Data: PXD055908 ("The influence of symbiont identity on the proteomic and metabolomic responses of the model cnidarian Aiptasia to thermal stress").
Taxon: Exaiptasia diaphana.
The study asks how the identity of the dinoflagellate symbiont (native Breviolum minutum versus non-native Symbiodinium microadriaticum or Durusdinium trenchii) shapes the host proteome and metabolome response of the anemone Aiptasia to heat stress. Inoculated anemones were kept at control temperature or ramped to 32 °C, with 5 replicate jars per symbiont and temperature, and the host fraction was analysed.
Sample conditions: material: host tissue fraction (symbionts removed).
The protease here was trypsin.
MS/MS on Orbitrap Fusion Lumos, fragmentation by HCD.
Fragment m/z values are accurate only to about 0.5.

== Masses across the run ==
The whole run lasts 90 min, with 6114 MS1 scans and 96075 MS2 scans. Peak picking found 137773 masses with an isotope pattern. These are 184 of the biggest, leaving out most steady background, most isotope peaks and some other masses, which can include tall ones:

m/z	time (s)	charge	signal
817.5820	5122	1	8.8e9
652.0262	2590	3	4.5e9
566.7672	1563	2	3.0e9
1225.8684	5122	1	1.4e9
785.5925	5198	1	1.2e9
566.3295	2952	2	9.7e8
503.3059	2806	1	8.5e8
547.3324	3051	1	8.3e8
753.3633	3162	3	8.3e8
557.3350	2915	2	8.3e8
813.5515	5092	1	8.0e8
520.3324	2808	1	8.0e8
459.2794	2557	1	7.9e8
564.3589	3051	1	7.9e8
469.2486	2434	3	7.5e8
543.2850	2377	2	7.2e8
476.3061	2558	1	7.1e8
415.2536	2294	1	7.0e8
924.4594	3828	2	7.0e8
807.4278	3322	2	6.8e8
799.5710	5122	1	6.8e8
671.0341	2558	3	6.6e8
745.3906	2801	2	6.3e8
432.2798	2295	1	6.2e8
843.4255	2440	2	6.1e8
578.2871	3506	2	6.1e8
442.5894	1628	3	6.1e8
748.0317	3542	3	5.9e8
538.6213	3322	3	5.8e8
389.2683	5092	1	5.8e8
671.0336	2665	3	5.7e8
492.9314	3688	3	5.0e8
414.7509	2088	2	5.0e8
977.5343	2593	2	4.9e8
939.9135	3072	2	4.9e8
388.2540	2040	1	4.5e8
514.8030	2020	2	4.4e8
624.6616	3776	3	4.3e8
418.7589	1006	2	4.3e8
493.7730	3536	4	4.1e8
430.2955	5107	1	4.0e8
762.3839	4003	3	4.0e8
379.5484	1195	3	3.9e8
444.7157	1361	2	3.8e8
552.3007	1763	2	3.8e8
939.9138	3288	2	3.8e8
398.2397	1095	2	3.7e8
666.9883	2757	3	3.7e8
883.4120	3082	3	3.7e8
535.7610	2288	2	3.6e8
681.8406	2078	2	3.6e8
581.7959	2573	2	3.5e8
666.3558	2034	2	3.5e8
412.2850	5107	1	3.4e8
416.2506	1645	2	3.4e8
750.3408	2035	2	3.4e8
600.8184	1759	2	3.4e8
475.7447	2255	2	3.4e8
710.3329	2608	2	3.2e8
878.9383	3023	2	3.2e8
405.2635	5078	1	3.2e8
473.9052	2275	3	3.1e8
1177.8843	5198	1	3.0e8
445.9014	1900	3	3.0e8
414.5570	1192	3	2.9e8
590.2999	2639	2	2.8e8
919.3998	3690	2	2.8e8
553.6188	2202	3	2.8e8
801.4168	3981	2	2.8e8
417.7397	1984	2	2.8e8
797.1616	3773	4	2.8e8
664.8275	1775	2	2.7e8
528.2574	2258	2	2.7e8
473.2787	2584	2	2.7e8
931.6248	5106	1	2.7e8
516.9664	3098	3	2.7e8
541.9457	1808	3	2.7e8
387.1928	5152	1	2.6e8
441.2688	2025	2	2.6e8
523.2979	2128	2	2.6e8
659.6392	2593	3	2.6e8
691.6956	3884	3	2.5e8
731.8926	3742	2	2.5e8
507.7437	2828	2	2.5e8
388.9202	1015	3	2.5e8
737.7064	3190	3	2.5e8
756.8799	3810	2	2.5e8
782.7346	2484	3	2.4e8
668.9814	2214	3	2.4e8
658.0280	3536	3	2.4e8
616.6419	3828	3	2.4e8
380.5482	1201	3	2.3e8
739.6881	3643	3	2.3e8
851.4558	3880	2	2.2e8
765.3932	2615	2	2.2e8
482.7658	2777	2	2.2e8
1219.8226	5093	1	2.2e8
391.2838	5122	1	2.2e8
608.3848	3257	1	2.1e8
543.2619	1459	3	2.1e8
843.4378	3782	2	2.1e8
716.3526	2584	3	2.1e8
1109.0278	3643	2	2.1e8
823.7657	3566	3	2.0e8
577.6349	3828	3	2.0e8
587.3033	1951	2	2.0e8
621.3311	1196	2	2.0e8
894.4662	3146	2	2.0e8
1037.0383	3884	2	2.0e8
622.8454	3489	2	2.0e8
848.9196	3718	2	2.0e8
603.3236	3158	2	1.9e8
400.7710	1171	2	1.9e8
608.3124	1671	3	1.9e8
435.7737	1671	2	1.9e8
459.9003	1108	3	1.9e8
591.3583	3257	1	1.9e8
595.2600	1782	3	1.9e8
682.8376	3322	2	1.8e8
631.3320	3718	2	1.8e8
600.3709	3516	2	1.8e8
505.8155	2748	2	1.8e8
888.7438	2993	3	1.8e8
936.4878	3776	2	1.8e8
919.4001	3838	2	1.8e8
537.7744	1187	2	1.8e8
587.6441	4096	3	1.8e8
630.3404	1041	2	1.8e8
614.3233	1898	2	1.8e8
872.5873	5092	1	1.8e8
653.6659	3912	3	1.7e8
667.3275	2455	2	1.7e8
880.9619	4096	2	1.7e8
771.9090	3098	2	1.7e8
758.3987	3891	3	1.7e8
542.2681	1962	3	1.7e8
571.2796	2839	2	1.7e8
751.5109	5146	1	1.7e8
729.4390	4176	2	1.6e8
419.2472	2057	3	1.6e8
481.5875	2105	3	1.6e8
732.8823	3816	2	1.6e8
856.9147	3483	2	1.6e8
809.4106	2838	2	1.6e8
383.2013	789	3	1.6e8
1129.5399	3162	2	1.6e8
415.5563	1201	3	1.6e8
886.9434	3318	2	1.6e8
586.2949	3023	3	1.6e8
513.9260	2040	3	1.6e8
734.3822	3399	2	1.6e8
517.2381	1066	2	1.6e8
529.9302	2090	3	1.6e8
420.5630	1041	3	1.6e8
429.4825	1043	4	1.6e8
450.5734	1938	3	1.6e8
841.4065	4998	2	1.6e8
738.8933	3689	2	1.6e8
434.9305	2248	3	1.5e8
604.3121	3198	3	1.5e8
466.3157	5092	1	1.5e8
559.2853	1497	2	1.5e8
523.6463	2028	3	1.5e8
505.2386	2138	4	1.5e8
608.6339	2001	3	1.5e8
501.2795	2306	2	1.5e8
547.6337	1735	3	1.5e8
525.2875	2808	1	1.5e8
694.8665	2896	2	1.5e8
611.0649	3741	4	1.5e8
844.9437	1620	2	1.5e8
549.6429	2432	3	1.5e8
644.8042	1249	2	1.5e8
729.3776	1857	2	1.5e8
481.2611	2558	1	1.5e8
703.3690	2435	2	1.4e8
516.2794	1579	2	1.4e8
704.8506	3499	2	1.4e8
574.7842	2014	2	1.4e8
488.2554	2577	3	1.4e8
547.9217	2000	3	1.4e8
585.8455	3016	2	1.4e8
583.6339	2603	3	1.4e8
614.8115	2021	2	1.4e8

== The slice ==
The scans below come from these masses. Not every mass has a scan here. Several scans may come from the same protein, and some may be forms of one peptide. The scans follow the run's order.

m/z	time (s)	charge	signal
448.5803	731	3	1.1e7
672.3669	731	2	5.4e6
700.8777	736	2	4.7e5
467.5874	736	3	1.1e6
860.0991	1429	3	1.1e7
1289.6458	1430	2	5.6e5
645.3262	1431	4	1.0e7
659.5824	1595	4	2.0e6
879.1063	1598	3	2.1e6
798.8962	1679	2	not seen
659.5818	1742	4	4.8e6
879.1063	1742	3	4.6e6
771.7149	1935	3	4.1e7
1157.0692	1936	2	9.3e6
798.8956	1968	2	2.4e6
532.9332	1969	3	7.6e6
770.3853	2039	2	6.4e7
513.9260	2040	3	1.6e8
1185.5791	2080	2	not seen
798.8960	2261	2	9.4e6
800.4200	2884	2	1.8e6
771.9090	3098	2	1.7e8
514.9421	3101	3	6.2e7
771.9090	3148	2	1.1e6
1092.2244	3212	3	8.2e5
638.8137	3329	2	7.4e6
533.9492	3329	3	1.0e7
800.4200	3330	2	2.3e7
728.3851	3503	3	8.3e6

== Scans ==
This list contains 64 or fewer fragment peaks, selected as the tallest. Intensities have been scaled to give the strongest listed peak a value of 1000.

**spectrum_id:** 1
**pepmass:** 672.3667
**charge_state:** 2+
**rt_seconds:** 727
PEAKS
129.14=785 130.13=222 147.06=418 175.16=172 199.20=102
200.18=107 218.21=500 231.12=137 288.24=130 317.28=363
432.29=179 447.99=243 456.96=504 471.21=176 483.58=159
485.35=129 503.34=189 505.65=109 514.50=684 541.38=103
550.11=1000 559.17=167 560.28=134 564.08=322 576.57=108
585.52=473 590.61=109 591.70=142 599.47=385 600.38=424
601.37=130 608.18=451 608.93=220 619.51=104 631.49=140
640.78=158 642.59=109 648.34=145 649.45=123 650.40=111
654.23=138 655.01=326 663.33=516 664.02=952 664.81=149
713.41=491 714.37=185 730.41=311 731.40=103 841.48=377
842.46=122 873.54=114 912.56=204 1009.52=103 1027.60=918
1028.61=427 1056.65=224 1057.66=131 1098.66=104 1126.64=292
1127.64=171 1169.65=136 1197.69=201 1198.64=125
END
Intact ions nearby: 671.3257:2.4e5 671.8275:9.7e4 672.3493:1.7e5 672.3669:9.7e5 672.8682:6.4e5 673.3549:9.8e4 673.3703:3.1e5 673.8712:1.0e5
Candidate: ARNEELKADVAK
Certainty: high, 99%
Other candidates: none
Peaks accounted for:
| m/z | ion |
|---|---|
| 1027.60 | b(9) |
| 129.14 | y(1)-18 |
| 514.50 | b(9)^2 |
| 663.33 | prec-18^2 |
| 456.96 | b(8)^2 |
| 218.21 | y(2) |
| 713.41 | b(6) |
| 1028.61 | b(9) 13C |
| 600.38 | b(5) |
| 147.06 | y(1) |
| 599.47 | b(11)^2 |
| 841.48 | b(7) |
| 317.28 | y(3) |
| 564.08 | b(10)^2 |
| 1126.64 | b(10) |
| 912.56 | b(8) |
| 1197.69 | b(11) |
| 503.34 | y(5) |
| 714.37 | b(6) 13C |
| 432.29 | y(4) |
| 471.21 | b(4) |
| 1127.64 | b(10) 13C |
| 631.49 | y(6) |
| 1169.65 | a(11) |
| 601.37 | b(5) 13C |
| 485.35 | y(5)-18 |
| 1198.64 | b(11) 13C |
| 842.46 | b(7) 13C |
| 873.54 | y(8) |
| 200.18 | a(2) or y(2)-18 |
| 1098.66 | y(10)-18 or a(10) |
| 1009.52 | b(9)-18 |

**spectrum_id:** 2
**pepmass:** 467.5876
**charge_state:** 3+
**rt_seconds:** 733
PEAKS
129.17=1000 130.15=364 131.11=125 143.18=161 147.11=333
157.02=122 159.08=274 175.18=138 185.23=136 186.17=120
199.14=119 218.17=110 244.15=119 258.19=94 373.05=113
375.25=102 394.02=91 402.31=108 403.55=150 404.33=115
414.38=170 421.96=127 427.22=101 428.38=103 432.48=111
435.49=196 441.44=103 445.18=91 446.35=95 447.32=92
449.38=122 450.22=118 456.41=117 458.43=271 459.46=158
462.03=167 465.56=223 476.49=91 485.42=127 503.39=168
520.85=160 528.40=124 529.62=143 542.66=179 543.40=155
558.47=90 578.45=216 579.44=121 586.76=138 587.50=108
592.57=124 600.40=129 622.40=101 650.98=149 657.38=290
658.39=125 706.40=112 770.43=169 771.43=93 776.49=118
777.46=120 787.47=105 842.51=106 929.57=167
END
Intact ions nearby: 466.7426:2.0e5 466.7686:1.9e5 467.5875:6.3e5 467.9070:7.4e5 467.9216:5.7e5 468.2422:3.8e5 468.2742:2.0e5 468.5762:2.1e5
Candidate: [Carbamidomethyl]-ARNEELKADVAK
Certainty: low, 45%
Other candidates: ARNE[Carbamidomethyl]ELKADVAK (very low, 20%); ARNEE[Carbamidomethyl]LKADVAK (very low, 10%)
Peaks accounted for, assuming the first:
| m/z | ion |
|---|---|
| 129.17 | b(1) |
| 147.11 | y(1) |
| 657.38 | b(5) |
| 770.43 | b(6) |
| 503.39 | y(5) |
| 143.18 | b(2)^2 |
| 485.42 | b(8)^2 or y(5)-18 |
| 658.39 | b(5) 13C |
| 592.57 | b(10)^2 |
| 528.40 | b(4) |
| 373.05 | y(7)^2 or y(10)^3 |
| 218.17 | y(2) |
| 771.43 | b(6) 13C |

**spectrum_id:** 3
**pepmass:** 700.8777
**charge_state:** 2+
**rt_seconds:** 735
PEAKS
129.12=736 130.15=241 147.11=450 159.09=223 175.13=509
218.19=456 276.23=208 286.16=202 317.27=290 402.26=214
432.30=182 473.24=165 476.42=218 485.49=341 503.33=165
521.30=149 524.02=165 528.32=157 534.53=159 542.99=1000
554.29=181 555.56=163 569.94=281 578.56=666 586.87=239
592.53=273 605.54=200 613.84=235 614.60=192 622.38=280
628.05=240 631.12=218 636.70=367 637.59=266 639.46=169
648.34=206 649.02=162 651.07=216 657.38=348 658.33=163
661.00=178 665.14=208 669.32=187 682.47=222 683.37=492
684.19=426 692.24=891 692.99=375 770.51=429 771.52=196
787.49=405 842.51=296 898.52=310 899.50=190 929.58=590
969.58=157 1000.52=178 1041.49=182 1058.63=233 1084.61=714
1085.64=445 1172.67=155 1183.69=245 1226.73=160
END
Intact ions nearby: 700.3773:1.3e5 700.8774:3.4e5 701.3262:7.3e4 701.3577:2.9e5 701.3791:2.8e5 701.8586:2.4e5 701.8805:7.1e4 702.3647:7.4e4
Candidate: ARNE[Carbamidomethyl]ELKADVAK
Certainty: low, 45%
Other candidates: none
Peaks accounted for:
| m/z | ion |
|---|---|
| 542.99 | b(9)^2 |
| 692.24 | prec-18^2 |
| 129.12 | y(1)-18 |
| 1084.61 | b(9) |
| 218.19 | y(2) |
| 147.11 | y(1) |
| 1085.64 | b(9) 13C |
| 770.51 | b(6) |
| 657.38 | b(5) |
| 485.49 | b(8)^2 |
| 898.52 | b(7) |
| 317.27 | y(3) |
| 592.53 | b(10)^2 |
| 1183.69 | b(10) |
| 628.05 | b(11)^2 |
| 771.52 | b(6) 13C |
| 899.50 | b(7) 13C |
| 432.30 | y(4) |
| 503.33 | y(5) |
| 658.33 | b(5) 13C |
| 1226.73 | a(11) |
| 528.32 | b(4) |
| 969.58 | b(8) |

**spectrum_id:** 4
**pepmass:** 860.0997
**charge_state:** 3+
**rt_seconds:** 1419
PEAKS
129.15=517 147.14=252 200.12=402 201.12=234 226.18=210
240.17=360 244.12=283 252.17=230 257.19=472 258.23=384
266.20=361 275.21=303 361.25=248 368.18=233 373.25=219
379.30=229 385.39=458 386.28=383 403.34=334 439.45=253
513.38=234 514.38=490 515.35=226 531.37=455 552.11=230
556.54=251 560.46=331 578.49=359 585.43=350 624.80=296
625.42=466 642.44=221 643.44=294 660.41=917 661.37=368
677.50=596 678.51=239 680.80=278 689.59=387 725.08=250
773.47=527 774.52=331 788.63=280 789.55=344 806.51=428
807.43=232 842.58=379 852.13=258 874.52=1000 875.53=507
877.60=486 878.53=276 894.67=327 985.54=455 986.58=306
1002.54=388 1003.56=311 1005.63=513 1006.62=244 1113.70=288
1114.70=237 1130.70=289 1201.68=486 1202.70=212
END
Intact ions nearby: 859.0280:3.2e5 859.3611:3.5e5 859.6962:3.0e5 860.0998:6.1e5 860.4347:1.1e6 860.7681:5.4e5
Candidate: HKIAQVEAQNEEAQQTIEQQQK
Certainty: high, 99%
Other candidates: none
Peaks accounted for:
| m/z | ion |
|---|---|
| 874.52 | y(7) |
| 660.41 | y(5) |
| 677.50 | b(6) |
| 773.47 | y(6) |
| 129.15 | y(1)-18 |
| 1005.63 | b(9) |
| 875.53 | y(7) 13C |
| 877.60 | b(8) |
| 1201.68 | y(10) |
| 257.19 | y(2)-18 |
| 531.37 | y(4) |
| 806.51 | b(7) |
| 1002.54 | y(8) |
| 689.59 | b(12)^2 |
| 661.37 | y(5) 13C |
| 266.20 | b(2) |
| 578.49 | b(5) |
| 403.34 | y(3) |
| 774.52 | y(6) 13C |
| 1003.56 | y(8) 13C |
| 275.21 | y(2) |
| 624.80 | b(11)^2 |
| 643.44 | y(5)-17 |
| 1130.70 | y(9) |
| 1113.70 | y(9)-17 |
| 878.53 | b(8) 13C |
| 439.45 | b(8)^2 |
| 147.14 | y(1) |
| 725.08 | b(13)^2 |
| 361.25 | b(3)-18 |
| 1006.62 | b(9) 13C |
| 678.51 | b(6) 13C |
| 1114.70 | y(9)-17 13C |
| 513.38 | y(4)-18 |
| 807.43 | b(7) 13C |
| 379.30 | b(3) |
| 642.44 | y(5)-18 |
| 1202.70 | y(10) 13C |

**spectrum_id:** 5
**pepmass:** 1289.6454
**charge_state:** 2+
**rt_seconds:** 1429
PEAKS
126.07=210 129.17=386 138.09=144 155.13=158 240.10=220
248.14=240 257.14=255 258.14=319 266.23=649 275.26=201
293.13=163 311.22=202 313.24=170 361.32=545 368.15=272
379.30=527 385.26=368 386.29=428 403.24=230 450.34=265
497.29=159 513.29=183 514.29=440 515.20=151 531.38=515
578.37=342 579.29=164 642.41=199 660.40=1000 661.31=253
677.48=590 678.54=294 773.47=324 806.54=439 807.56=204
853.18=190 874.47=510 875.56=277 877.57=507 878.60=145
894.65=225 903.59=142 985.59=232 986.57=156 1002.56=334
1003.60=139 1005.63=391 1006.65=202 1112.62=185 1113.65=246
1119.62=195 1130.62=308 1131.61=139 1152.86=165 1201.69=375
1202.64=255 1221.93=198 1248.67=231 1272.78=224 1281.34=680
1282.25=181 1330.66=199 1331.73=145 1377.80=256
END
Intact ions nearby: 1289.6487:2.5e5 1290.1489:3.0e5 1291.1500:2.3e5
Same neutral mass as scan 4, in a different charge state and at about the same time. The peaks in common include that scan's y(3), y(4), y(5), y(6), y(7), y(8), y(9) and y(10).
Candidate: HKIAQVEAQNEEAQQTIEQQQK
Certainty: high, 99%
Other candidates: none
Peaks accounted for:
| m/z | ion |
|---|---|
| 660.40 | y(5) |
| 266.23 | b(2) |
| 677.48 | b(6) |
| 361.32 | b(3)-18 |
| 379.30 | b(3) |
| 531.38 | y(4) |
| 874.47 | y(7) |
| 877.57 | b(8) |
| 514.29 | y(4)-17 |
| 806.54 | b(7) |
| 386.29 | y(3)-17 |
| 1005.63 | b(9) |
| 129.17 | y(1)-18 |
| 1201.69 | y(10) |
| 385.26 | y(3)-18 |
| 578.37 | b(5) |
| 1002.56 | y(8) |
| 773.47 | y(6) |
| 1130.62 | y(9) |
| 678.54 | b(6) 13C |
| 875.56 | y(7) 13C |
| 450.34 | b(4) |
| 1377.80 | b(12) |
| 257.14 | y(2)-18 |
| 1202.64 | y(10) 13C |
| 661.31 | y(5) 13C |
| 1113.65 | y(9)-17 |
| 248.14 | b(2)-18 |
| 985.59 | y(8)-17 |
| 1248.67 | b(11) |
| 403.24 | y(3) |
| 807.56 | b(7) 13C |
| 1006.65 | b(9) 13C |
| 275.26 | y(2) |
| 642.41 | y(5)-18 |
| 1330.66 | y(11) |
| 1119.62 | b(10) |
| 853.18 | b(15)^2 |
| 1112.62 | y(9)-18 |
| 513.29 | y(4)-18 |
| 1152.86 | b(20)^2 |
| 579.29 | b(5) 13C |
| 986.57 | y(8)-17 13C |
| 515.20 | y(4)-17 13C |
| 878.60 | b(8) 13C |
| 1331.73 | y(11) 13C |
| 903.59 | b(16)^2 |
| 1131.61 | y(9) 13C |
| 1003.60 | y(8) 13C |

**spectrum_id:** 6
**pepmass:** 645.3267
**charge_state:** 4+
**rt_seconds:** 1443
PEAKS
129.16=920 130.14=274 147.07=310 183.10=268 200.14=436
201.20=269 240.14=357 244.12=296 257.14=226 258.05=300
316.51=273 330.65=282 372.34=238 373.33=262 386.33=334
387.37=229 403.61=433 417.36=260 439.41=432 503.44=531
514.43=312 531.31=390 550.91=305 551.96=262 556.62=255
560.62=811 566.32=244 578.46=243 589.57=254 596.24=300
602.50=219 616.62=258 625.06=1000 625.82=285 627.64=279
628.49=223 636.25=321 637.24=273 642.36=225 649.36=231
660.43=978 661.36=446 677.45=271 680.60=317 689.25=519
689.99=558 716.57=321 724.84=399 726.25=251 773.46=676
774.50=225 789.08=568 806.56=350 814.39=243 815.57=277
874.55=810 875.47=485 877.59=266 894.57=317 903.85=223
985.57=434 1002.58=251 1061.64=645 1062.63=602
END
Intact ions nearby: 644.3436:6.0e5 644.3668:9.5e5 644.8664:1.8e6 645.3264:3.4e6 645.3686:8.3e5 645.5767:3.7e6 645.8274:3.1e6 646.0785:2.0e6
The same neutral mass as scan 4, in a different charge state and at about the same time. Recurring here: scan 4's b(12)^2, b(13)^2, y(1), y(4), y(5), y(6), y(7) and y(8).
Candidate: HKIAQVEAQNEEAQQTIEQQQK
Certainty: high, 99%
Other candidates: none
Peaks accounted for:
| m/z | ion |
|---|---|
| 625.06 | b(11)^2 |
| 660.43 | y(5) |
| 129.16 | y(1)-18 |
| 560.62 | b(10)^2 |
| 874.55 | y(7) |
| 773.46 | y(6) |
| 789.08 | b(14)^2 |
| 503.44 | b(9)^2 |
| 689.25 | b(12)^2 |
| 875.47 | y(7) 13C |
| 661.36 | y(5) 13C |
| 439.41 | b(8)^2 |
| 724.84 | b(13)^2 |
| 531.31 | y(4) |
| 806.56 | b(7) |
| 147.07 | y(1) |
| 677.45 | b(6) |
| 877.59 | b(8) |
| 1002.58 | y(8) |
| 726.25 | b(19)^3 |
| 578.46 | b(5) |
| 642.36 | y(5)-18 |
| 774.50 | y(6) 13C |
| 903.85 | b(16)^2 |

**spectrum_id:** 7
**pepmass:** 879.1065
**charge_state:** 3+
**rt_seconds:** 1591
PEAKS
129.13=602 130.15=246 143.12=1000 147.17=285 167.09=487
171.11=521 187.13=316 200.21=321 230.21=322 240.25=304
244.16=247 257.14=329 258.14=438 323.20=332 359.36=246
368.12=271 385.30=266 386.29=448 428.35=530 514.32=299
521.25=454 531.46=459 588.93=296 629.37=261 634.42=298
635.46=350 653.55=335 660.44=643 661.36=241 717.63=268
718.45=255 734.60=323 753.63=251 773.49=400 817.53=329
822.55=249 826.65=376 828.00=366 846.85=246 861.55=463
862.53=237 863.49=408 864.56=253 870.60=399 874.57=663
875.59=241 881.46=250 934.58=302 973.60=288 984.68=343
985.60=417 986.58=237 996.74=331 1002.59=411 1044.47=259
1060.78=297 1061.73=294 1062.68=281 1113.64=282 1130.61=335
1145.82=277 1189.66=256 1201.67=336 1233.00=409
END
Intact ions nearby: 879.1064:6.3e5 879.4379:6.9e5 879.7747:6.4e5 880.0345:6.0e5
Compared with scan 6, this peptide measures about 57.02 Da heavier. Shared peaks include that scan's y(1), y(4), y(5), y(6), y(7) and y(8). Moved by the same mass, divided by the ion's charge: that scan's b(5) to 635.46, b(6) to 734.60, b(7) to 863.49, b(8) to 934.58, b(10)^2 to 588.93.
Candidate: H[Carbamidomethyl]KIAQVEAQNEEAQQTIEQQQK
Certainty: medium, 65%
Other candidates: none
Peaks accounted for:
| m/z | ion |
|---|---|
| 874.57 | y(7) |
| 660.44 | y(5) |
| 129.13 | y(1)-18 |
| 167.09 | a(1) |
| 531.46 | y(4) |
| 1002.59 | y(8) |
| 863.49 | b(7) |
| 773.49 | y(6) |
| 635.46 | b(5) |
| 1201.67 | y(10) |
| 653.55 | b(11)^2 |
| 1130.61 | y(9) |
| 323.20 | b(2) |
| 817.53 | b(14)^2 |
| 734.60 | b(6) |
| 934.58 | b(8) |
| 514.32 | y(4)-17 |
| 588.93 | b(10)^2 |
| 147.17 | y(1) |
| 1113.64 | y(9)-17 |
| 368.12 | b(6)^2 |
| 385.30 | y(3)-18 |
| 864.56 | b(7) 13C |
| 753.63 | b(13)^2 |
| 881.46 | b(15)^2 |
| 661.36 | y(5) 13C |
| 875.59 | y(7) 13C |

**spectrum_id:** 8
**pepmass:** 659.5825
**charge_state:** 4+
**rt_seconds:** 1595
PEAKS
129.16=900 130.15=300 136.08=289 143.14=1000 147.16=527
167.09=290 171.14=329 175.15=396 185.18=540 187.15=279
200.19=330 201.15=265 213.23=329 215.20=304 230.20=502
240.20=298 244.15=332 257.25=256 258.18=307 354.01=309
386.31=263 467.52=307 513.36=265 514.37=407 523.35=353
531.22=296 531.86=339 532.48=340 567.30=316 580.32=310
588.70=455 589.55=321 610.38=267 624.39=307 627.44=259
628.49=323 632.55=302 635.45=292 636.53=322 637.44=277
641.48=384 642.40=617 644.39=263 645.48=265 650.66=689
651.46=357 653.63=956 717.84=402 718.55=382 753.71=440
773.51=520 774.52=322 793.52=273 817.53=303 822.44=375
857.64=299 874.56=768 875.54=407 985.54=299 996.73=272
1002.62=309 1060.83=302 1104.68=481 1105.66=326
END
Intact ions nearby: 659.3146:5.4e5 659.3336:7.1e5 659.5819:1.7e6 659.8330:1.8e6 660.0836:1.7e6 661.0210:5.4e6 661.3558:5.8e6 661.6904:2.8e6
Candidate: H[Carbamidomethyl]KIAQVEAQNEEAQQTIEQQQK
Certainty: low, 45%
Other candidates: [Carbamidomethyl]-HKIAQVEAQNEEAQQTIEQQQK (very low, 15%)
Peaks accounted for, assuming the first:
| m/z | ion |
|---|---|
| 653.63 | b(11)^2 |
| 129.16 | y(1)-18 |
| 874.56 | y(7) |
| 147.16 | y(1) |
| 773.51 | y(6) |
| 753.71 | b(13)^2 |
| 875.54 | y(7) 13C |
| 717.84 | b(12)^2 |
| 531.86 | b(9)^2 |
| 774.52 | y(6) 13C |
| 1002.62 | y(8) |
| 817.53 | b(14)^2 |
| 985.54 | y(8)-17 |
| 857.64 | y(7)-17 |
| 531.22 | y(4) |
| 635.45 | b(5) |
| 167.09 | a(1) |
| 513.36 | y(4)-18 |
| 386.31 | y(3)-17 |
| 644.39 | b(11)-18^2 |
| 257.25 | y(2)-18 |

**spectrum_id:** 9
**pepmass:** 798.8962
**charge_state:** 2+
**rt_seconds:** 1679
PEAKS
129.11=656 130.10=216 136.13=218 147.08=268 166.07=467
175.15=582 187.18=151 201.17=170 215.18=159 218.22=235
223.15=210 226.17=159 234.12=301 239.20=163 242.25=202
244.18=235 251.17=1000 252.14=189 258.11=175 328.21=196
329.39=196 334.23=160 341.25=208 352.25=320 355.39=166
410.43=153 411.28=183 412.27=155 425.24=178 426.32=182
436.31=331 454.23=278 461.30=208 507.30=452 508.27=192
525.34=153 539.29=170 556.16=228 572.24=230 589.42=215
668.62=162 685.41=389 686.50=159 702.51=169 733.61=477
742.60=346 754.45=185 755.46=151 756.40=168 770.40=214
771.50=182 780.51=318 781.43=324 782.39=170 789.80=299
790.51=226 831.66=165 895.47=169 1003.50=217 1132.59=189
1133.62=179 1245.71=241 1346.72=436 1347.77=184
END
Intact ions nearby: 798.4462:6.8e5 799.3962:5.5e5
Candidate: IHTLED[Carbamidomethyl]ELQNEAK
Certainty: low, 45%
Other candidates: IHTLEDE[Carbamidomethyl]LQNEAK (very low, 25%); IHTLE[Carbamidomethyl]DELQNEAK (very low, 5%)
Peaks accounted for, assuming the first:
| m/z | ion |
|---|---|
| 251.17 | b(2) |
| 129.11 | y(1)-18 |
| 1346.72 | y(11) |
| 685.41 | y(6)-17 |
| 742.60 | y(12)^2 |
| 352.25 | b(3) |
| 789.80 | prec-18^2 |
| 147.08 | y(1) |
| 1245.71 | y(10) |
| 218.22 | y(2) |
| 1003.50 | y(8) |
| 589.42 | y(5) |
| 223.15 | a(2) |
| 461.30 | y(4) |
| 1132.59 | y(9) |
| 1347.77 | y(11) 13C |
| 201.17 | y(2)-17 |
| 702.51 | y(6) |
| 895.47 | b(7) |
| 334.23 | b(3)-18 |
| 686.50 | y(6)-17 13C |

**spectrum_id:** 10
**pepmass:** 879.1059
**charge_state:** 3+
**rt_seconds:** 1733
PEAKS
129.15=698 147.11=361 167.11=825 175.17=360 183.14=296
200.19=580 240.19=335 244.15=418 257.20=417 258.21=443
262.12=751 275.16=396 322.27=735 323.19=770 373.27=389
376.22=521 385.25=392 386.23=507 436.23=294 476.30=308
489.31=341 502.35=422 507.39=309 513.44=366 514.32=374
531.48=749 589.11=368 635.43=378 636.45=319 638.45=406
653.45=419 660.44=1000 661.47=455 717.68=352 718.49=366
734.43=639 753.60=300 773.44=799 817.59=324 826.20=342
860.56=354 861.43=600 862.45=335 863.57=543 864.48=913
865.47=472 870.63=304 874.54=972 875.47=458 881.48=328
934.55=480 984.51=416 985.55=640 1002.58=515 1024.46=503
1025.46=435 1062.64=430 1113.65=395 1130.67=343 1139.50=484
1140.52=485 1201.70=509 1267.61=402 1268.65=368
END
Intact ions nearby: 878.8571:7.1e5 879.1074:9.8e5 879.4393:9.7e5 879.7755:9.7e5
Candidate: [Carbamidomethyl]-HKIAQVEAQNEEAQQTIEQQQK
Certainty: low, 40%
Other candidates: H[Carbamidomethyl]KIAQVEAQNEEAQQTIEQQQK (very low, 30%)
Peaks accounted for, assuming the first:
| m/z | ion |
|---|---|
| 660.44 | y(5) |
| 874.54 | y(7) |
| 167.11 | a(1) |
| 773.44 | y(6) |
| 323.19 | b(2) |
| 531.48 | y(4) |
| 129.15 | y(1)-18 |
| 734.43 | b(6) |
| 863.57 | b(7) |
| 1002.58 | y(8) |
| 1201.70 | y(10) |
| 934.55 | b(8) |
| 875.47 | y(7) 13C |
| 661.47 | y(5) 13C |
| 1062.64 | b(9) |
| 653.45 | b(11)^2 |
| 257.20 | y(2)-18 |
| 275.16 | y(2) |
| 385.25 | y(3)-18 |
| 635.43 | b(5) |
| 589.11 | b(10)^2 |
| 147.11 | y(1) |
| 1130.67 | y(9) |
| 881.48 | b(15)^2 |
| 817.59 | b(14)^2 |
| 507.39 | b(4) |
| 753.60 | b(13)^2 |
| 436.23 | b(3) |

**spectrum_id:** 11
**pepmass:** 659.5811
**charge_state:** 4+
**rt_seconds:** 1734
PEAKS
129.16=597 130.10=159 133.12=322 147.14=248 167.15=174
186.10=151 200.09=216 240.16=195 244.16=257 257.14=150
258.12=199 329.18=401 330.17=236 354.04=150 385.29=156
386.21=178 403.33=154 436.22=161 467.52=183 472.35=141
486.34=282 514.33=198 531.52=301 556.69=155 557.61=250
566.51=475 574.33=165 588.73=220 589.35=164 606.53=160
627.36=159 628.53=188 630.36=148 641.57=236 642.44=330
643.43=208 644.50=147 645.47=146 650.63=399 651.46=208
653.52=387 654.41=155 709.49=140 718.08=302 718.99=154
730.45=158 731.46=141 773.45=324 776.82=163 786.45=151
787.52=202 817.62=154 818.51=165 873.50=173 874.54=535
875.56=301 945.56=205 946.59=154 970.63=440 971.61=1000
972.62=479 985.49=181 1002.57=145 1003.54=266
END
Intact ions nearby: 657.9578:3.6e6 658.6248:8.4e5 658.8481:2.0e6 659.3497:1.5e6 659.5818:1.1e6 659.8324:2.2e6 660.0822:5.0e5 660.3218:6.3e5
Candidate: H[Carbamidomethyl]KIAQVEAQNEEAQQTIEQQQK
Certainty: very low, 35%
Other candidates: [Carbamidomethyl]-HKIAQVEAQNEEAQQTIEQQQK (very low, 30%)
Peaks accounted for, assuming the first:
| m/z | ion |
|---|---|
| 129.16 | y(1)-18 |
| 874.54 | y(7) |
| 653.52 | b(11)^2 |
| 773.45 | y(6) |
| 718.08 | b(12)^2 |
| 531.52 | y(4) |
| 875.56 | y(7) 13C |
| 147.14 | y(1) |
| 787.52 | y(13)^2 |
| 514.33 | y(4)-17 |
| 386.21 | y(3)-17 |
| 167.15 | a(1) |
| 436.22 | b(3) |
| 730.45 | y(12)^2 |
| 385.29 | y(3)-18 |
| 817.62 | b(14)^2 |
| 403.33 | y(3) |
| 1002.57 | y(8) |

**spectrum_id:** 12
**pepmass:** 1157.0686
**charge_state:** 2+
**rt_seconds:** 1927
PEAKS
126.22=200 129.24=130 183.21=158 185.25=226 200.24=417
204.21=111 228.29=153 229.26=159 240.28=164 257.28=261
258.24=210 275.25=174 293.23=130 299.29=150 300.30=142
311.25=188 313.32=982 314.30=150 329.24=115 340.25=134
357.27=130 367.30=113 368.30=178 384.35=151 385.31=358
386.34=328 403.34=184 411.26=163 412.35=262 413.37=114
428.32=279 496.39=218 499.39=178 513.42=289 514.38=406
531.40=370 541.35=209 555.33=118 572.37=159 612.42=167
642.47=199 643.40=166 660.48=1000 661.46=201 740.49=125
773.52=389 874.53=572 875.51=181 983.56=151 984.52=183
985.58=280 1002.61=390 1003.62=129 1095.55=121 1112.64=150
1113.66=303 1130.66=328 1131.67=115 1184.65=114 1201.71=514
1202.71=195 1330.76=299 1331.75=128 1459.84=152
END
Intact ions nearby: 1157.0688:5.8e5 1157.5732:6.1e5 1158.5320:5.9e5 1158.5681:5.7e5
Compared with scan 5, this peptide measures about 265.15 Da lighter. Recurring here: that scan's y(4), y(5), y(6), y(7), y(8), y(9), y(10) and y(11). Shifted by that mass: scan 5's b(4) to 185.25 (b(2) here), b(5) to 313.32 (b(3) here), b(6) to 412.35 (b(4) here), b(7) to 541.35 (b(5) here), b(8) to 612.42 (b(6) here).
Candidate: IAQVEAQNEEAQQTIEQQQK
Certainty: high, 99%
Other candidates: none
Peaks accounted for:
| m/z | ion |
|---|---|
| 660.48 | y(5) |
| 313.32 | b(3) |
| 874.53 | y(7) |
| 1201.71 | y(10) |
| 514.38 | y(4)-17 |
| 1002.61 | y(8) |
| 773.52 | y(6) |
| 531.40 | y(4) |
| 385.31 | y(3)-18 |
| 1130.66 | y(9) |
| 1113.66 | y(9)-17 |
| 1330.76 | y(11) |
| 513.42 | a(5) or y(4)-18 |
| 985.58 | y(8)-17 |
| 412.35 | b(4) |
| 257.28 | y(2)-18 |
| 185.25 | b(2) |
| 541.35 | b(5) |
| 661.46 | y(5) 13C |
| 642.47 | y(5)-18 |
| 1202.71 | y(10) 13C |
| 403.34 | y(3) |
| 984.52 | y(8)-18 |
| 875.51 | y(7) 13C |
| 275.25 | y(2) |
| 612.42 | b(6) |
| 1459.84 | y(12) |
| 384.35 | a(4) |
| 983.56 | b(9) |
| 1112.64 | b(10) |
| 129.24 | y(1)-18 |
| 1003.62 | y(8) 13C |
| 1331.75 | y(11) 13C |
| 740.49 | b(7) |
| 1095.55 | b(10)-17 |
| 1131.67 | y(9) 13C |
| 1184.65 | y(10)-17 |

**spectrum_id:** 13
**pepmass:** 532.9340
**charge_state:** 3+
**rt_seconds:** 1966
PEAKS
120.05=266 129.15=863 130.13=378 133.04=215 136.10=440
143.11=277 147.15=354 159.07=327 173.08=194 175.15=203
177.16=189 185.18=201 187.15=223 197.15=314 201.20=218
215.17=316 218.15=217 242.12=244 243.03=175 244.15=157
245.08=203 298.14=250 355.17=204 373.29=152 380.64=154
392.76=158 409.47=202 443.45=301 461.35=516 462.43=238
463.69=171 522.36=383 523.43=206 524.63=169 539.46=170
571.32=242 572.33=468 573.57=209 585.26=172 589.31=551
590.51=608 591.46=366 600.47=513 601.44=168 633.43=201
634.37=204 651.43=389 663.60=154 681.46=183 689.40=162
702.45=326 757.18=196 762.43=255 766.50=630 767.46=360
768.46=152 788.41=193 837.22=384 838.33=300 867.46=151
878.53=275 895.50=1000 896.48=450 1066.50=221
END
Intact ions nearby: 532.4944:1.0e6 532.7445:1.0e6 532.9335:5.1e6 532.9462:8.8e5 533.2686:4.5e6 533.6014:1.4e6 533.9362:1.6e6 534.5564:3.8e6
Candidate: [Carbamidomethyl]-IHTLEDELQNEAK
Certainty: low, 45%
Other candidates: IH[Carbamidomethyl]TLEDELQNEAK (very low, 30%)
Peaks accounted for, assuming the first:
| m/z | ion |
|---|---|
| 895.50 | b(7) |
| 129.15 | y(1)-18 |
| 766.50 | b(6) |
| 589.31 | y(5) |
| 461.35 | y(4) |
| 896.48 | b(7) 13C |
| 651.43 | b(5) |
| 522.36 | b(4) |
| 767.46 | b(6) 13C |
| 147.15 | y(1) |
| 702.45 | y(6) |
| 143.11 | a(1) |
| 571.32 | y(5)-18 |
| 201.20 | y(2)-17 |
| 218.15 | y(2) |
| 633.43 | b(5)-18 |
| 681.46 | b(11)-18^2 |

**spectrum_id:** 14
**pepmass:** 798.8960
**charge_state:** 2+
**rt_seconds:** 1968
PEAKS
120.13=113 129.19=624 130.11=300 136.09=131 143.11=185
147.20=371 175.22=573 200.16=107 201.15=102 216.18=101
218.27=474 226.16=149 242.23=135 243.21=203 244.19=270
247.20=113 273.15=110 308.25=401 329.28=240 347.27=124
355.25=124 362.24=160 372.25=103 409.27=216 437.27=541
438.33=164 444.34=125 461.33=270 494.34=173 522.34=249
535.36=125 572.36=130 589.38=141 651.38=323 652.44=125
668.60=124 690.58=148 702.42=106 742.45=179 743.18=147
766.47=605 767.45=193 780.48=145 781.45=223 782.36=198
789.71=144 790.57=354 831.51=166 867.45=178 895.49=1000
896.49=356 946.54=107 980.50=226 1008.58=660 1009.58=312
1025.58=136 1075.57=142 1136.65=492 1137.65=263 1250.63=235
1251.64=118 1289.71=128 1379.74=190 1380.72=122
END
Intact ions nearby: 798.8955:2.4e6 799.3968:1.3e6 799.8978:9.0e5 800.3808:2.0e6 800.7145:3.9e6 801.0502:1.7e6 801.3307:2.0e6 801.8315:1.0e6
Candidate: IH[Carbamidomethyl]TLEDELQNEAK
Certainty: medium, 70%
Other candidates: none
Peaks accounted for:
| m/z | ion |
|---|---|
| 895.49 | b(7) |
| 1008.58 | b(8) |
| 129.19 | y(1)-18 |
| 766.47 | b(6) |
| 1136.65 | b(9) |
| 218.27 | y(2) |
| 308.25 | b(2) |
| 147.20 | y(1) |
| 896.49 | b(7) 13C |
| 651.38 | b(5) |
| 1009.58 | b(8) 13C |
| 461.33 | y(4) |
| 1137.65 | b(9) 13C |
| 522.34 | b(4) |
| 329.28 | y(3)-18 |
| 1250.63 | b(10) |
| 409.27 | b(3) |
| 767.45 | b(6) 13C |
| 1379.74 | b(11) |
| 742.45 | y(12)^2 |
| 867.45 | a(7) |
| 494.34 | a(4) |
| 831.51 | y(7) |
| 690.58 | b(11)^2 |
| 1075.57 | y(9) |
| 589.38 | y(5) |
| 572.36 | y(5)-17 |
| 1289.71 | y(11) |
| 652.44 | b(5) 13C |
| 444.34 | y(4)-17 |
| 347.27 | y(3) |
| 1380.72 | b(11) 13C |
| 1251.64 | b(10) 13C |
| 200.16 | y(2)-18 |
| 946.54 | y(8) |
| 702.42 | y(6) |

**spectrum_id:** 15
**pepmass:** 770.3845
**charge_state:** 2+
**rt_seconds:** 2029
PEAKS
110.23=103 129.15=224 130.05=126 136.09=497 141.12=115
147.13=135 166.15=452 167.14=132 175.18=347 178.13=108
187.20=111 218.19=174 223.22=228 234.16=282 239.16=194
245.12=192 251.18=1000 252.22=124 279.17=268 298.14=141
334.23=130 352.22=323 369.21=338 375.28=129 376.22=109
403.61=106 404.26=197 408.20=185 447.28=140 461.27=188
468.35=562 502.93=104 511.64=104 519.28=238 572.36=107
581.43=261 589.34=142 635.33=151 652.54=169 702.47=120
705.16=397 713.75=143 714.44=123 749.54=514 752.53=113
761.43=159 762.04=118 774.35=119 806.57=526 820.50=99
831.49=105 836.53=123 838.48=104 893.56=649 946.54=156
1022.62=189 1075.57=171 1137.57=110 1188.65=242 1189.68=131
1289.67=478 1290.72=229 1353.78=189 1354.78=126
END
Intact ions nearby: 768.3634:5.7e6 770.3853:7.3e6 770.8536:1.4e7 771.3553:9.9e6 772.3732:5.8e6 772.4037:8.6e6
Candidate: IHTLEDELQNEAK
Certainty: high, 99%
Other candidates: none
Peaks accounted for:
| m/z | ion |
|---|---|
| 251.18 | b(2) |
| 1289.67 | y(11) |
| 352.22 | b(3) |
| 1188.65 | y(10) |
| 1290.72 | y(11) 13C |
| 223.22 | a(2) |
| 129.15 | y(1)-18 |
| 461.27 | y(4) |
| 218.19 | y(2) |
| 1075.57 | y(9) |
| 761.43 | prec-18^2 |
| 946.54 | y(8) |
| 589.34 | y(5) |
| 447.28 | b(4)-18 |
| 147.13 | y(1) |
| 1189.68 | y(10) 13C |
| 334.23 | b(3)-18 |
| 702.47 | y(6) |
| 572.36 | y(5)-17 |
| 831.49 | y(7) |
| 838.48 | b(7) |
| 110.23 | immonium H |
| 820.50 | b(7)-18 |

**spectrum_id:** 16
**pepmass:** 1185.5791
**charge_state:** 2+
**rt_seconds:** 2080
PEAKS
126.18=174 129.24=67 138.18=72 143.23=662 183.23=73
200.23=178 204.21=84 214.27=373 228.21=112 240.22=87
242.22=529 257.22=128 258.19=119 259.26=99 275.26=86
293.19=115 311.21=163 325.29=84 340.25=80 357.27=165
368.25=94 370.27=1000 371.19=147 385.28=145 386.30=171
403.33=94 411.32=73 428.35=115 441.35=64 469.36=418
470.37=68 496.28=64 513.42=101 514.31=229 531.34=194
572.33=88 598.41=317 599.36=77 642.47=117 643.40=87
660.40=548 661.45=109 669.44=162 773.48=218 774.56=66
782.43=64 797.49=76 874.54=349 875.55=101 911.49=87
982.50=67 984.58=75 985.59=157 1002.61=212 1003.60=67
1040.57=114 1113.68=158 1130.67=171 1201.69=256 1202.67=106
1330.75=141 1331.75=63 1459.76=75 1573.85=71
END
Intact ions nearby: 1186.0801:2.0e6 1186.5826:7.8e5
Relative to scan 12, this peptide measures about 57.02 Da heavier. Recurring here: scan 12's y(5), y(6), y(7), y(8), y(9), y(10), y(11) and y(12). Moved by the same mass: scan 12's b(2) to 242.22, b(3) to 370.27, b(4) to 469.36, b(5) to 598.41, b(6) to 669.44.
Candidate: [Carbamidomethyl]-IAQVEAQNEEAQQTIEQQQK
Certainty: medium, 75%
Other candidates: none
Peaks accounted for:
| m/z | ion |
|---|---|
| 370.27 | b(3) |
| 143.23 | a(1) |
| 660.40 | y(5) |
| 242.22 | b(2) |
| 469.36 | b(4) |
| 214.27 | a(2) |
| 874.54 | y(7) |
| 598.41 | b(5) |
| 1201.69 | y(10) |
| 514.31 | y(4)-17 |
| 773.48 | y(6) |
| 1002.61 | y(8) |
| 531.34 | y(4) |
| 1130.67 | y(9) |
| 386.30 | y(3)-17 |
| 669.44 | b(6) |
| 1113.68 | y(9)-17 |
| 985.59 | y(8)-17 |
| 371.19 | b(3) 13C |
| 385.28 | y(3)-18 |
| 1330.75 | y(11) |
| 257.22 | y(2)-18 |
| 642.47 | y(5)-18 |
| 1040.57 | b(9) |
| 661.45 | y(5) 13C |
| 1202.67 | y(10) 13C |
| 875.55 | y(7) 13C |
| 513.42 | y(4)-18 |
| 403.33 | y(3) |
| 911.49 | b(8) |
| 275.26 | y(2) |
| 599.36 | b(5) 13C |
| 797.49 | b(7) |
| 1459.76 | y(12) |
| 984.58 | y(8)-18 |
| 1573.85 | y(13) |
| 470.37 | b(4) 13C |
| 1003.60 | y(8) 13C |
| 129.24 | y(1)-18 |
| 774.56 | y(6) 13C |
| 441.35 | a(4) |
| 1331.75 | y(11) 13C |

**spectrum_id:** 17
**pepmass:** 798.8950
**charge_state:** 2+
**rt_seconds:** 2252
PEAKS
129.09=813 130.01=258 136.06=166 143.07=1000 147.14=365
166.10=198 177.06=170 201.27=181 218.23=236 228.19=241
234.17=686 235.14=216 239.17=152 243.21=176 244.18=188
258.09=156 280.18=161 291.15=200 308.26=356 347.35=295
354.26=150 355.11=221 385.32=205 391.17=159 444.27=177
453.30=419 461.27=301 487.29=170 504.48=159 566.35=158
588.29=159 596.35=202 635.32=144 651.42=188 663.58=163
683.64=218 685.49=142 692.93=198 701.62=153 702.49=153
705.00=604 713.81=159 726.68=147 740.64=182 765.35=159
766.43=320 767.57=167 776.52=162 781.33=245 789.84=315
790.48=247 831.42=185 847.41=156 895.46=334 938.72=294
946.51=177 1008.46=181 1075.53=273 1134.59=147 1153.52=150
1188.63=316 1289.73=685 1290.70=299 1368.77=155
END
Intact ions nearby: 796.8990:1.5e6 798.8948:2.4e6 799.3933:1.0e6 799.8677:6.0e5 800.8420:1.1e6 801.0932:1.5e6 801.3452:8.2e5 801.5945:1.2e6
Candidate: IH[Carbamidomethyl]TLEDELQNEAK
Certainty: low, 40%
Other candidates: [Carbamidomethyl]-IHTLEDELQNEAK (low, 40%)
Peaks accounted for, assuming the first:
| m/z | ion |
|---|---|
| 129.09 | y(1)-18 |
| 1289.73 | y(11) |
| 147.14 | y(1) |
| 308.26 | b(2) |
| 895.46 | b(7) |
| 766.43 | b(6) |
| 1188.63 | y(10) |
| 789.84 | prec-18^2 |
| 461.27 | y(4) |
| 1290.70 | y(11) 13C |
| 347.35 | y(3) |
| 1075.53 | y(9) |
| 218.23 | y(2) |
| 651.42 | b(5) |
| 831.42 | y(7) |
| 1008.46 | b(8) |
| 201.27 | y(2)-17 |
| 444.27 | y(4)-17 |
| 946.51 | y(8) |
| 767.57 | b(6) 13C |
| 280.18 | a(2) |
| 391.17 | b(3)-18 |
| 702.49 | y(6) |

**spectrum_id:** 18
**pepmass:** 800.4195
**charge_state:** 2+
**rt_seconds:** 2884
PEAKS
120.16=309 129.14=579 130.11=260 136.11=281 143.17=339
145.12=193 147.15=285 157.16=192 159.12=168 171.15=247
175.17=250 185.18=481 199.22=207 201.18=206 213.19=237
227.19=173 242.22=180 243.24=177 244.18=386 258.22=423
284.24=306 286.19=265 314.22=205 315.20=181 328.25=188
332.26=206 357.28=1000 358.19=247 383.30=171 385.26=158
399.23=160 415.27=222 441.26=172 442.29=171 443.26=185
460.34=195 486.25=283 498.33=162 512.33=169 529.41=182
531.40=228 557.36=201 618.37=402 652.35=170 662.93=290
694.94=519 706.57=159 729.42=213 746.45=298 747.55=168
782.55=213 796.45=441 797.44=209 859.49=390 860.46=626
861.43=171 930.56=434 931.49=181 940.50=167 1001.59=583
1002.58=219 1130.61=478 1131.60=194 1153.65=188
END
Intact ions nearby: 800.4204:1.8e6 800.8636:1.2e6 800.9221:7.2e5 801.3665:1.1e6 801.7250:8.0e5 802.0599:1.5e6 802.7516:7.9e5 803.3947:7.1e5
Candidate: [Carbamidomethyl]-IADLEAALQSAQNAK
Certainty: medium, 75%
Other candidates: IAD[Carbamidomethyl]LEAALQSAQNAK (very low, 10%)
Peaks accounted for, assuming the first:
| m/z | ion |
|---|---|
| 357.28 | b(3) |
| 1001.59 | y(10) |
| 129.14 | y(1)-18 |
| 1130.61 | y(11) |
| 930.56 | y(9) |
| 618.37 | y(6) |
| 859.49 | y(8) |
| 143.17 | a(1) |
| 746.45 | y(7) |
| 147.15 | y(1) |
| 171.15 | b(1) |
| 358.19 | b(3) 13C |
| 531.40 | y(5) |
| 1002.58 | y(10) 13C |
| 729.42 | y(7)-17 |
| 332.26 | y(3) |
| 201.18 | y(2)-17 |
| 314.22 | y(3)-18 |
| 460.34 | y(4) |
| 1131.60 | y(11) 13C |
| 443.26 | y(4)-17 |
| 931.49 | y(9) 13C |
| 242.22 | b(2) |
| 652.35 | b(6)-18 |
| 747.55 | y(7) 13C |

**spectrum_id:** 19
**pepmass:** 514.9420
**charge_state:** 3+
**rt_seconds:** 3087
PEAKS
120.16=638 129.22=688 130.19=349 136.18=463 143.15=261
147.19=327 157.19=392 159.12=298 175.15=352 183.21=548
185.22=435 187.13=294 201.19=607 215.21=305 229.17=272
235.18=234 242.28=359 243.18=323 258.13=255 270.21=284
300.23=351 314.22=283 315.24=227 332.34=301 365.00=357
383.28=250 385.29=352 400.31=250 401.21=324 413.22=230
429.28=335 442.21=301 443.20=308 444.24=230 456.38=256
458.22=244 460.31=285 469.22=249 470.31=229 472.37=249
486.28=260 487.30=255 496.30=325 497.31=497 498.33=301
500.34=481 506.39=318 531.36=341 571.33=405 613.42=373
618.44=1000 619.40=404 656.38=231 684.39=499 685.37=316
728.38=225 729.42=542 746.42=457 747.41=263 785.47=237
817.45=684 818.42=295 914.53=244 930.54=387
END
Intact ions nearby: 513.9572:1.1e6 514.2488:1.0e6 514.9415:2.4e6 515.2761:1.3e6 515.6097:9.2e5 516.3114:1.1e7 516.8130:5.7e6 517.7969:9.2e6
Candidate: IADLEAALQSAQNAK
Certainty: high, 99%
Other candidates: none
Peaks accounted for:
| m/z | ion |
|---|---|
| 618.44 | y(6) |
| 684.39 | b(7) |
| 746.42 | y(7) |
| 185.22 | b(2) |
| 619.40 | y(6) 13C |
| 157.19 | a(2) |
| 930.54 | y(9) |
| 613.42 | b(6) |
| 300.23 | b(3) |
| 531.36 | y(5) |
| 147.19 | y(1) |
| 332.34 | y(3) |
| 460.31 | y(4) |
| 314.22 | y(3)-18 |
| 747.41 | y(7) 13C |
| 413.22 | b(4) |
| 728.38 | y(7)-18 |

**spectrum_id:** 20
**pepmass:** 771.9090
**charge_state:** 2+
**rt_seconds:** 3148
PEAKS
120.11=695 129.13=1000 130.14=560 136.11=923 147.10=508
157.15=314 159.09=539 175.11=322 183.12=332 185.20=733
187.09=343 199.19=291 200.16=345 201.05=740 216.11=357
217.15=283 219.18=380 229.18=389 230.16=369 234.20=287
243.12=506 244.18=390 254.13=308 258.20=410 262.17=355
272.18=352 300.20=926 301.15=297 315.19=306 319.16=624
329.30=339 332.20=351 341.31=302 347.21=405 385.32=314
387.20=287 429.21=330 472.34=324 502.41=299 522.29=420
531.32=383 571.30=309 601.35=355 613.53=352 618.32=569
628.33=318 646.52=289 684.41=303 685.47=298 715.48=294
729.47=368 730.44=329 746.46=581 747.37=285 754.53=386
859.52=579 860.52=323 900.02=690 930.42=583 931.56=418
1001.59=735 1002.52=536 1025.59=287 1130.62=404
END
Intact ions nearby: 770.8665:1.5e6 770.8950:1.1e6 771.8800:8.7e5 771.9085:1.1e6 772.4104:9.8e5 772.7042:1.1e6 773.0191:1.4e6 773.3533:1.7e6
Same neutral mass as scan 19, at another charge. Recurring here: that scan's b(3), b(7), y(1), y(3), y(5), y(6), y(7) and y(9).
Candidate: IADLEAALQSAQNAK
Certainty: high, 99%
Other candidates: none
Peaks accounted for:
| m/z | ion |
|---|---|
| 129.13 | y(1)-18 |
| 300.20 | b(3) |
| 1001.59 | y(10) |
| 185.20 | b(2) |
| 930.42 | y(9) |
| 746.46 | y(7) |
| 859.52 | y(8) |
| 618.32 | y(6) |
| 1002.52 | y(10) 13C |
| 147.10 | y(1) |
| 931.56 | y(9) 13C |
| 1130.62 | y(11) |
| 531.32 | y(5) |
| 272.18 | a(3) |
| 332.20 | y(3) |
| 200.16 | y(2)-18 |
| 860.52 | y(8) 13C |
| 157.15 | a(2) |
| 684.41 | b(7) |
| 715.48 | y(14)^2 |
| 747.37 | y(7) 13C |

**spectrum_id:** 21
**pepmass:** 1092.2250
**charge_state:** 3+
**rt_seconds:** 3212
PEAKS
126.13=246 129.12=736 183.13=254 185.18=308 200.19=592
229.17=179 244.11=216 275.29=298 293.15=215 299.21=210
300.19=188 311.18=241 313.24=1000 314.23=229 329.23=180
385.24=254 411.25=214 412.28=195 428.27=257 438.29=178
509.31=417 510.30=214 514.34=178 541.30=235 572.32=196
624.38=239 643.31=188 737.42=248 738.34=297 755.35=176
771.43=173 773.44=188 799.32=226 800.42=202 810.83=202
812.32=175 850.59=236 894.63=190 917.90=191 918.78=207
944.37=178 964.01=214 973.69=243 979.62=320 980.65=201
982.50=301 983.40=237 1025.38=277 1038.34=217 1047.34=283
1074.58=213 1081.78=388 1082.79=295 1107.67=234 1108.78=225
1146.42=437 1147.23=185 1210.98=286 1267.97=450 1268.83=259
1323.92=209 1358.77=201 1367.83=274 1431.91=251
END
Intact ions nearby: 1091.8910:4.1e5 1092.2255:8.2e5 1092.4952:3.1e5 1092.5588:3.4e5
Candidate: IAQVEAQNEEAQQTIEQQQKELLDAYKK with an M+1 precursor
Certainty: fairly high, 95%
Other candidates: none
Peaks accounted for:
| m/z | ion |
|---|---|
| 313.24 | b(3) |
| 129.12 | y(1)-18 |
| 1267.97 | y(21)^2 |
| 1146.42 | y(19)^2 |
| 509.31 | y(4) |
| 1081.78 | y(18)^2 |
| 979.62 | y(8) |
| 185.18 | b(2) |
| 982.50 | y(16)^2 |
| 275.29 | y(2) |
| 1210.98 | y(20)^2 |
| 1431.91 | y(24)^2 |
| 737.42 | y(6) |
| 624.38 | y(5) |
| 850.59 | y(7) |
| 541.30 | b(5) |
| 1107.67 | y(9) |
| 980.65 | y(8) 13C |
| 917.90 | y(15)^2 |
| 438.29 | y(3) |

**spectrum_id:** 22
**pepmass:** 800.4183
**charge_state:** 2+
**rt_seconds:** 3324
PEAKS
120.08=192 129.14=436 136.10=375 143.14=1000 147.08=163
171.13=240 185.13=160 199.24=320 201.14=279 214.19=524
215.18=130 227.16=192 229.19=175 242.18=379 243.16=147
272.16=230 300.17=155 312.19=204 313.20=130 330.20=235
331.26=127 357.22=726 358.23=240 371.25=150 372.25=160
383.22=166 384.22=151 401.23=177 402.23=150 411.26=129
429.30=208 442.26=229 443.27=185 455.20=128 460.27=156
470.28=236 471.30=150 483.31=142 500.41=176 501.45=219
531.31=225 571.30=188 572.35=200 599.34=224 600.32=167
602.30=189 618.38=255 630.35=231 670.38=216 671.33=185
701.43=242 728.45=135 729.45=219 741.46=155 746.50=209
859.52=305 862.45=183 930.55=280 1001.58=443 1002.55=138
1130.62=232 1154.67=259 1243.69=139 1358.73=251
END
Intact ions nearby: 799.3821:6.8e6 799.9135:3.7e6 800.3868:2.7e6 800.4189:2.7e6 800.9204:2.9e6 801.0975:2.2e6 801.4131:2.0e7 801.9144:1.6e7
Relative to scan 19, the neutral mass is about 57.02 Da heavier. Shared peaks include that scan's y(1), y(4), y(5), y(6), y(7) and y(9). Moved by the same mass: scan 19's b(2) to 242.18, b(3) to 357.22, b(4) to 470.28, b(6) to 670.38, b(7) to 741.46.
Candidate: [Carbamidomethyl]-IADLEAALQSAQNAK
Certainty: fairly high, 85%
Other candidates: none
Peaks accounted for:
| m/z | ion |
|---|---|
| 143.14 | a(1) |
| 357.22 | b(3) |
| 214.19 | a(2) |
| 1001.58 | y(10) |
| 129.14 | y(1)-18 |
| 242.18 | b(2) |
| 859.52 | y(8) |
| 930.55 | y(9) |
| 201.14 | y(2)-17 |
| 618.38 | y(6) |
| 1358.73 | y(13) |
| 358.23 | b(3) 13C |
| 171.13 | b(1) |
| 470.28 | b(4) |
| 1130.62 | y(11) |
| 442.26 | a(4) or y(4)-18 |
| 531.31 | y(5) |
| 599.34 | b(5) |
| 501.45 | y(10)^2 |
| 670.38 | b(6) |
| 746.50 | y(7) |
| 571.30 | a(5) |
| 147.08 | y(1) |
| 460.27 | y(4) |
| 741.46 | b(7) |
| 1243.69 | y(12) |
| 1002.55 | y(10) 13C |
| 728.45 | y(7)-18 |

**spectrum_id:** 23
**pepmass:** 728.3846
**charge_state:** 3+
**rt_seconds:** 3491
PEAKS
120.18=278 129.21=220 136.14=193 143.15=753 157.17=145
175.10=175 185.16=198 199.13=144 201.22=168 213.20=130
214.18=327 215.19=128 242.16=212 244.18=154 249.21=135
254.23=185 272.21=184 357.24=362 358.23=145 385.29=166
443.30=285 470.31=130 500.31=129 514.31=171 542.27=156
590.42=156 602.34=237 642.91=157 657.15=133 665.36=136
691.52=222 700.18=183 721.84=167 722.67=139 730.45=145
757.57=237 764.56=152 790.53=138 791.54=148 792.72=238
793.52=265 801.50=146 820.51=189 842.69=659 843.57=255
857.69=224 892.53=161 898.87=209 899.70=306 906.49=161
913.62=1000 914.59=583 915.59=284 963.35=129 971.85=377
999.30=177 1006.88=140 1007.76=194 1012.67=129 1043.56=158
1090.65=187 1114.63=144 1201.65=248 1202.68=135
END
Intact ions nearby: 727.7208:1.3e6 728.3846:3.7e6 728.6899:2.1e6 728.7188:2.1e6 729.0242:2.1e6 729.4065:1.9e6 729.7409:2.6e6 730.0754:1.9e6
Relative to scan 22, the neutral mass is about 583.31 Da heavier. Recurring here: that scan's b(2), b(3) and b(4). Shifted by that mass: that scan's y(1) to 730.45 (y(6) here), y(4) to 1043.56 (y(9) here), y(5) to 1114.63 (y(10) here), y(6) to 1201.65 (y(11) here).
Candidate: [Carbamidomethyl]-IADLEAALQSAQNAKGELQR
Certainty: medium, 80%
Other candidates: none
Peaks accounted for:
| m/z | ion |
|---|---|
| 143.15 | a(1) |
| 971.85 | y(18)^2 |
| 357.24 | b(3) |
| 214.18 | a(2) |
| 1201.65 | y(11) |
| 757.57 | y(14)^2 |
| 602.34 | y(5) |
| 857.69 | y(16)^2 |
| 242.16 | b(2) |
| 175.10 | y(1) |
| 721.84 | y(13)^2 |
| 1043.56 | y(9) |
| 791.54 | b(15)^2 |
| 801.50 | y(7) |
| 157.17 | y(1)-18 |
| 730.45 | y(6) |
| 1114.63 | y(10) |
| 665.36 | y(12)^2 |
| 1202.68 | y(11) 13C |
| 470.31 | b(4) |

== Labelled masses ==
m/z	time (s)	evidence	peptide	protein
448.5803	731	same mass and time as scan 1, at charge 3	ARNEELKADVAK	Uncharacterized protein (A0A913WWE5)
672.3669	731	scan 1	ARNEELKADVAK	Uncharacterized protein (A0A913WWE5)
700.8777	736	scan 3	ARNE[Carbamidomethyl]ELKADVAK (only a guess)	Uncharacterized protein (A0A913WWE5), if the peptide is right
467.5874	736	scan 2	[Carbamidomethyl]-ARNEELKADVAK (only a guess)	Uncharacterized protein (A0A913WWE5), if the peptide is right
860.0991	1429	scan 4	HKIAQVEAQNEEAQQTIEQQQK	Uncharacterized protein (A0A913WWE5)
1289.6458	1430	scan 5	HKIAQVEAQNEEAQQTIEQQQK	Uncharacterized protein (A0A913WWE5)
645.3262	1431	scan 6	HKIAQVEAQNEEAQQTIEQQQK	Uncharacterized protein (A0A913WWE5)
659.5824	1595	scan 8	H[Carbamidomethyl]KIAQVEAQNEEAQQTIEQQQK (only a guess)	Uncharacterized protein (A0A913WWE5), if the peptide is right
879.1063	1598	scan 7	H[Carbamidomethyl]KIAQVEAQNEEAQQTIEQQQK (uncertain)	Uncharacterized protein (A0A913WWE5), if the peptide is right
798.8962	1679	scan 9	IHTLED[Carbamidomethyl]ELQNEAK (only a guess)	Uncharacterized protein (A0A913WWE5), if the peptide is right
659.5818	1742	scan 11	H[Carbamidomethyl]KIAQVEAQNEEAQQTIEQQQK (only a guess)	Uncharacterized protein (A0A913WWE5), if the peptide is right
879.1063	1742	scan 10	[Carbamidomethyl]-HKIAQVEAQNEEAQQTIEQQQK (only a guess)	Uncharacterized protein (A0A913WWE5), if the peptide is right
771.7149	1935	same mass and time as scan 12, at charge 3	IAQVEAQNEEAQQTIEQQQK	Uncharacterized protein (A0A913WWE5)
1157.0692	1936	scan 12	IAQVEAQNEEAQQTIEQQQK	Uncharacterized protein (A0A913WWE5)
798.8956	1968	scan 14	IH[Carbamidomethyl]TLEDELQNEAK (uncertain)	Uncharacterized protein (A0A913WWE5), if the peptide is right
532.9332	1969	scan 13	[Carbamidomethyl]-IHTLEDELQNEAK (only a guess)	Uncharacterized protein (A0A913WWE5), if the peptide is right
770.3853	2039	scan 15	IHTLEDELQNEAK	Uncharacterized protein (A0A913WWE5)
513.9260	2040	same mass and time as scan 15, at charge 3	IHTLEDELQNEAK	Uncharacterized protein (A0A913WWE5)
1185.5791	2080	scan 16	[Carbamidomethyl]-IAQVEAQNEEAQQTIEQQQK (uncertain)	Uncharacterized protein (A0A913WWE5), if the peptide is right
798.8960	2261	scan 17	IH[Carbamidomethyl]TLEDELQNEAK (only a guess)	Uncharacterized protein (A0A913WWE5), if the peptide is right
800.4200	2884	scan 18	[Carbamidomethyl]-IADLEAALQSAQNAK (site uncertain)	Uncharacterized protein (A0A913WWE5)
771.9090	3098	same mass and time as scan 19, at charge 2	IADLEAALQSAQNAK	Uncharacterized protein (A0A913WWE5)
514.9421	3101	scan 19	IADLEAALQSAQNAK	Uncharacterized protein (A0A913WWE5)
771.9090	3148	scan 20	IADLEAALQSAQNAK	Uncharacterized protein (A0A913WWE5)
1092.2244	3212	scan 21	IAQVEAQNEEAQQTIEQQQKELLDAYKK with an M+1 precursor	Uncharacterized protein (A0A913WWE5)
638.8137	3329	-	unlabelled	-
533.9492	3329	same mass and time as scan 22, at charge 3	[Carbamidomethyl]-IADLEAALQSAQNAK	Uncharacterized protein (A0A913WWE5)
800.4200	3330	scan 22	[Carbamidomethyl]-IADLEAALQSAQNAK	Uncharacterized protein (A0A913WWE5)
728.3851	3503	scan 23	[Carbamidomethyl]-IADLEAALQSAQNAKGELQR (uncertain)	Uncharacterized protein (A0A913WWE5), if the peptide is right

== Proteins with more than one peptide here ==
- Scans 1, 4, 5, 6, 12, 15, 18, 19, 20, 21 and 22: 6 peptides of Uncharacterized protein (A0A913WWE5). These scans cover residues 2172-2216, 2230-2242 and 2256-2267 of its 2825 residues. Scans 2, 3, 7, 8, 9, 10, 11, 13, 14, 16, 17 and 23 may belong here too.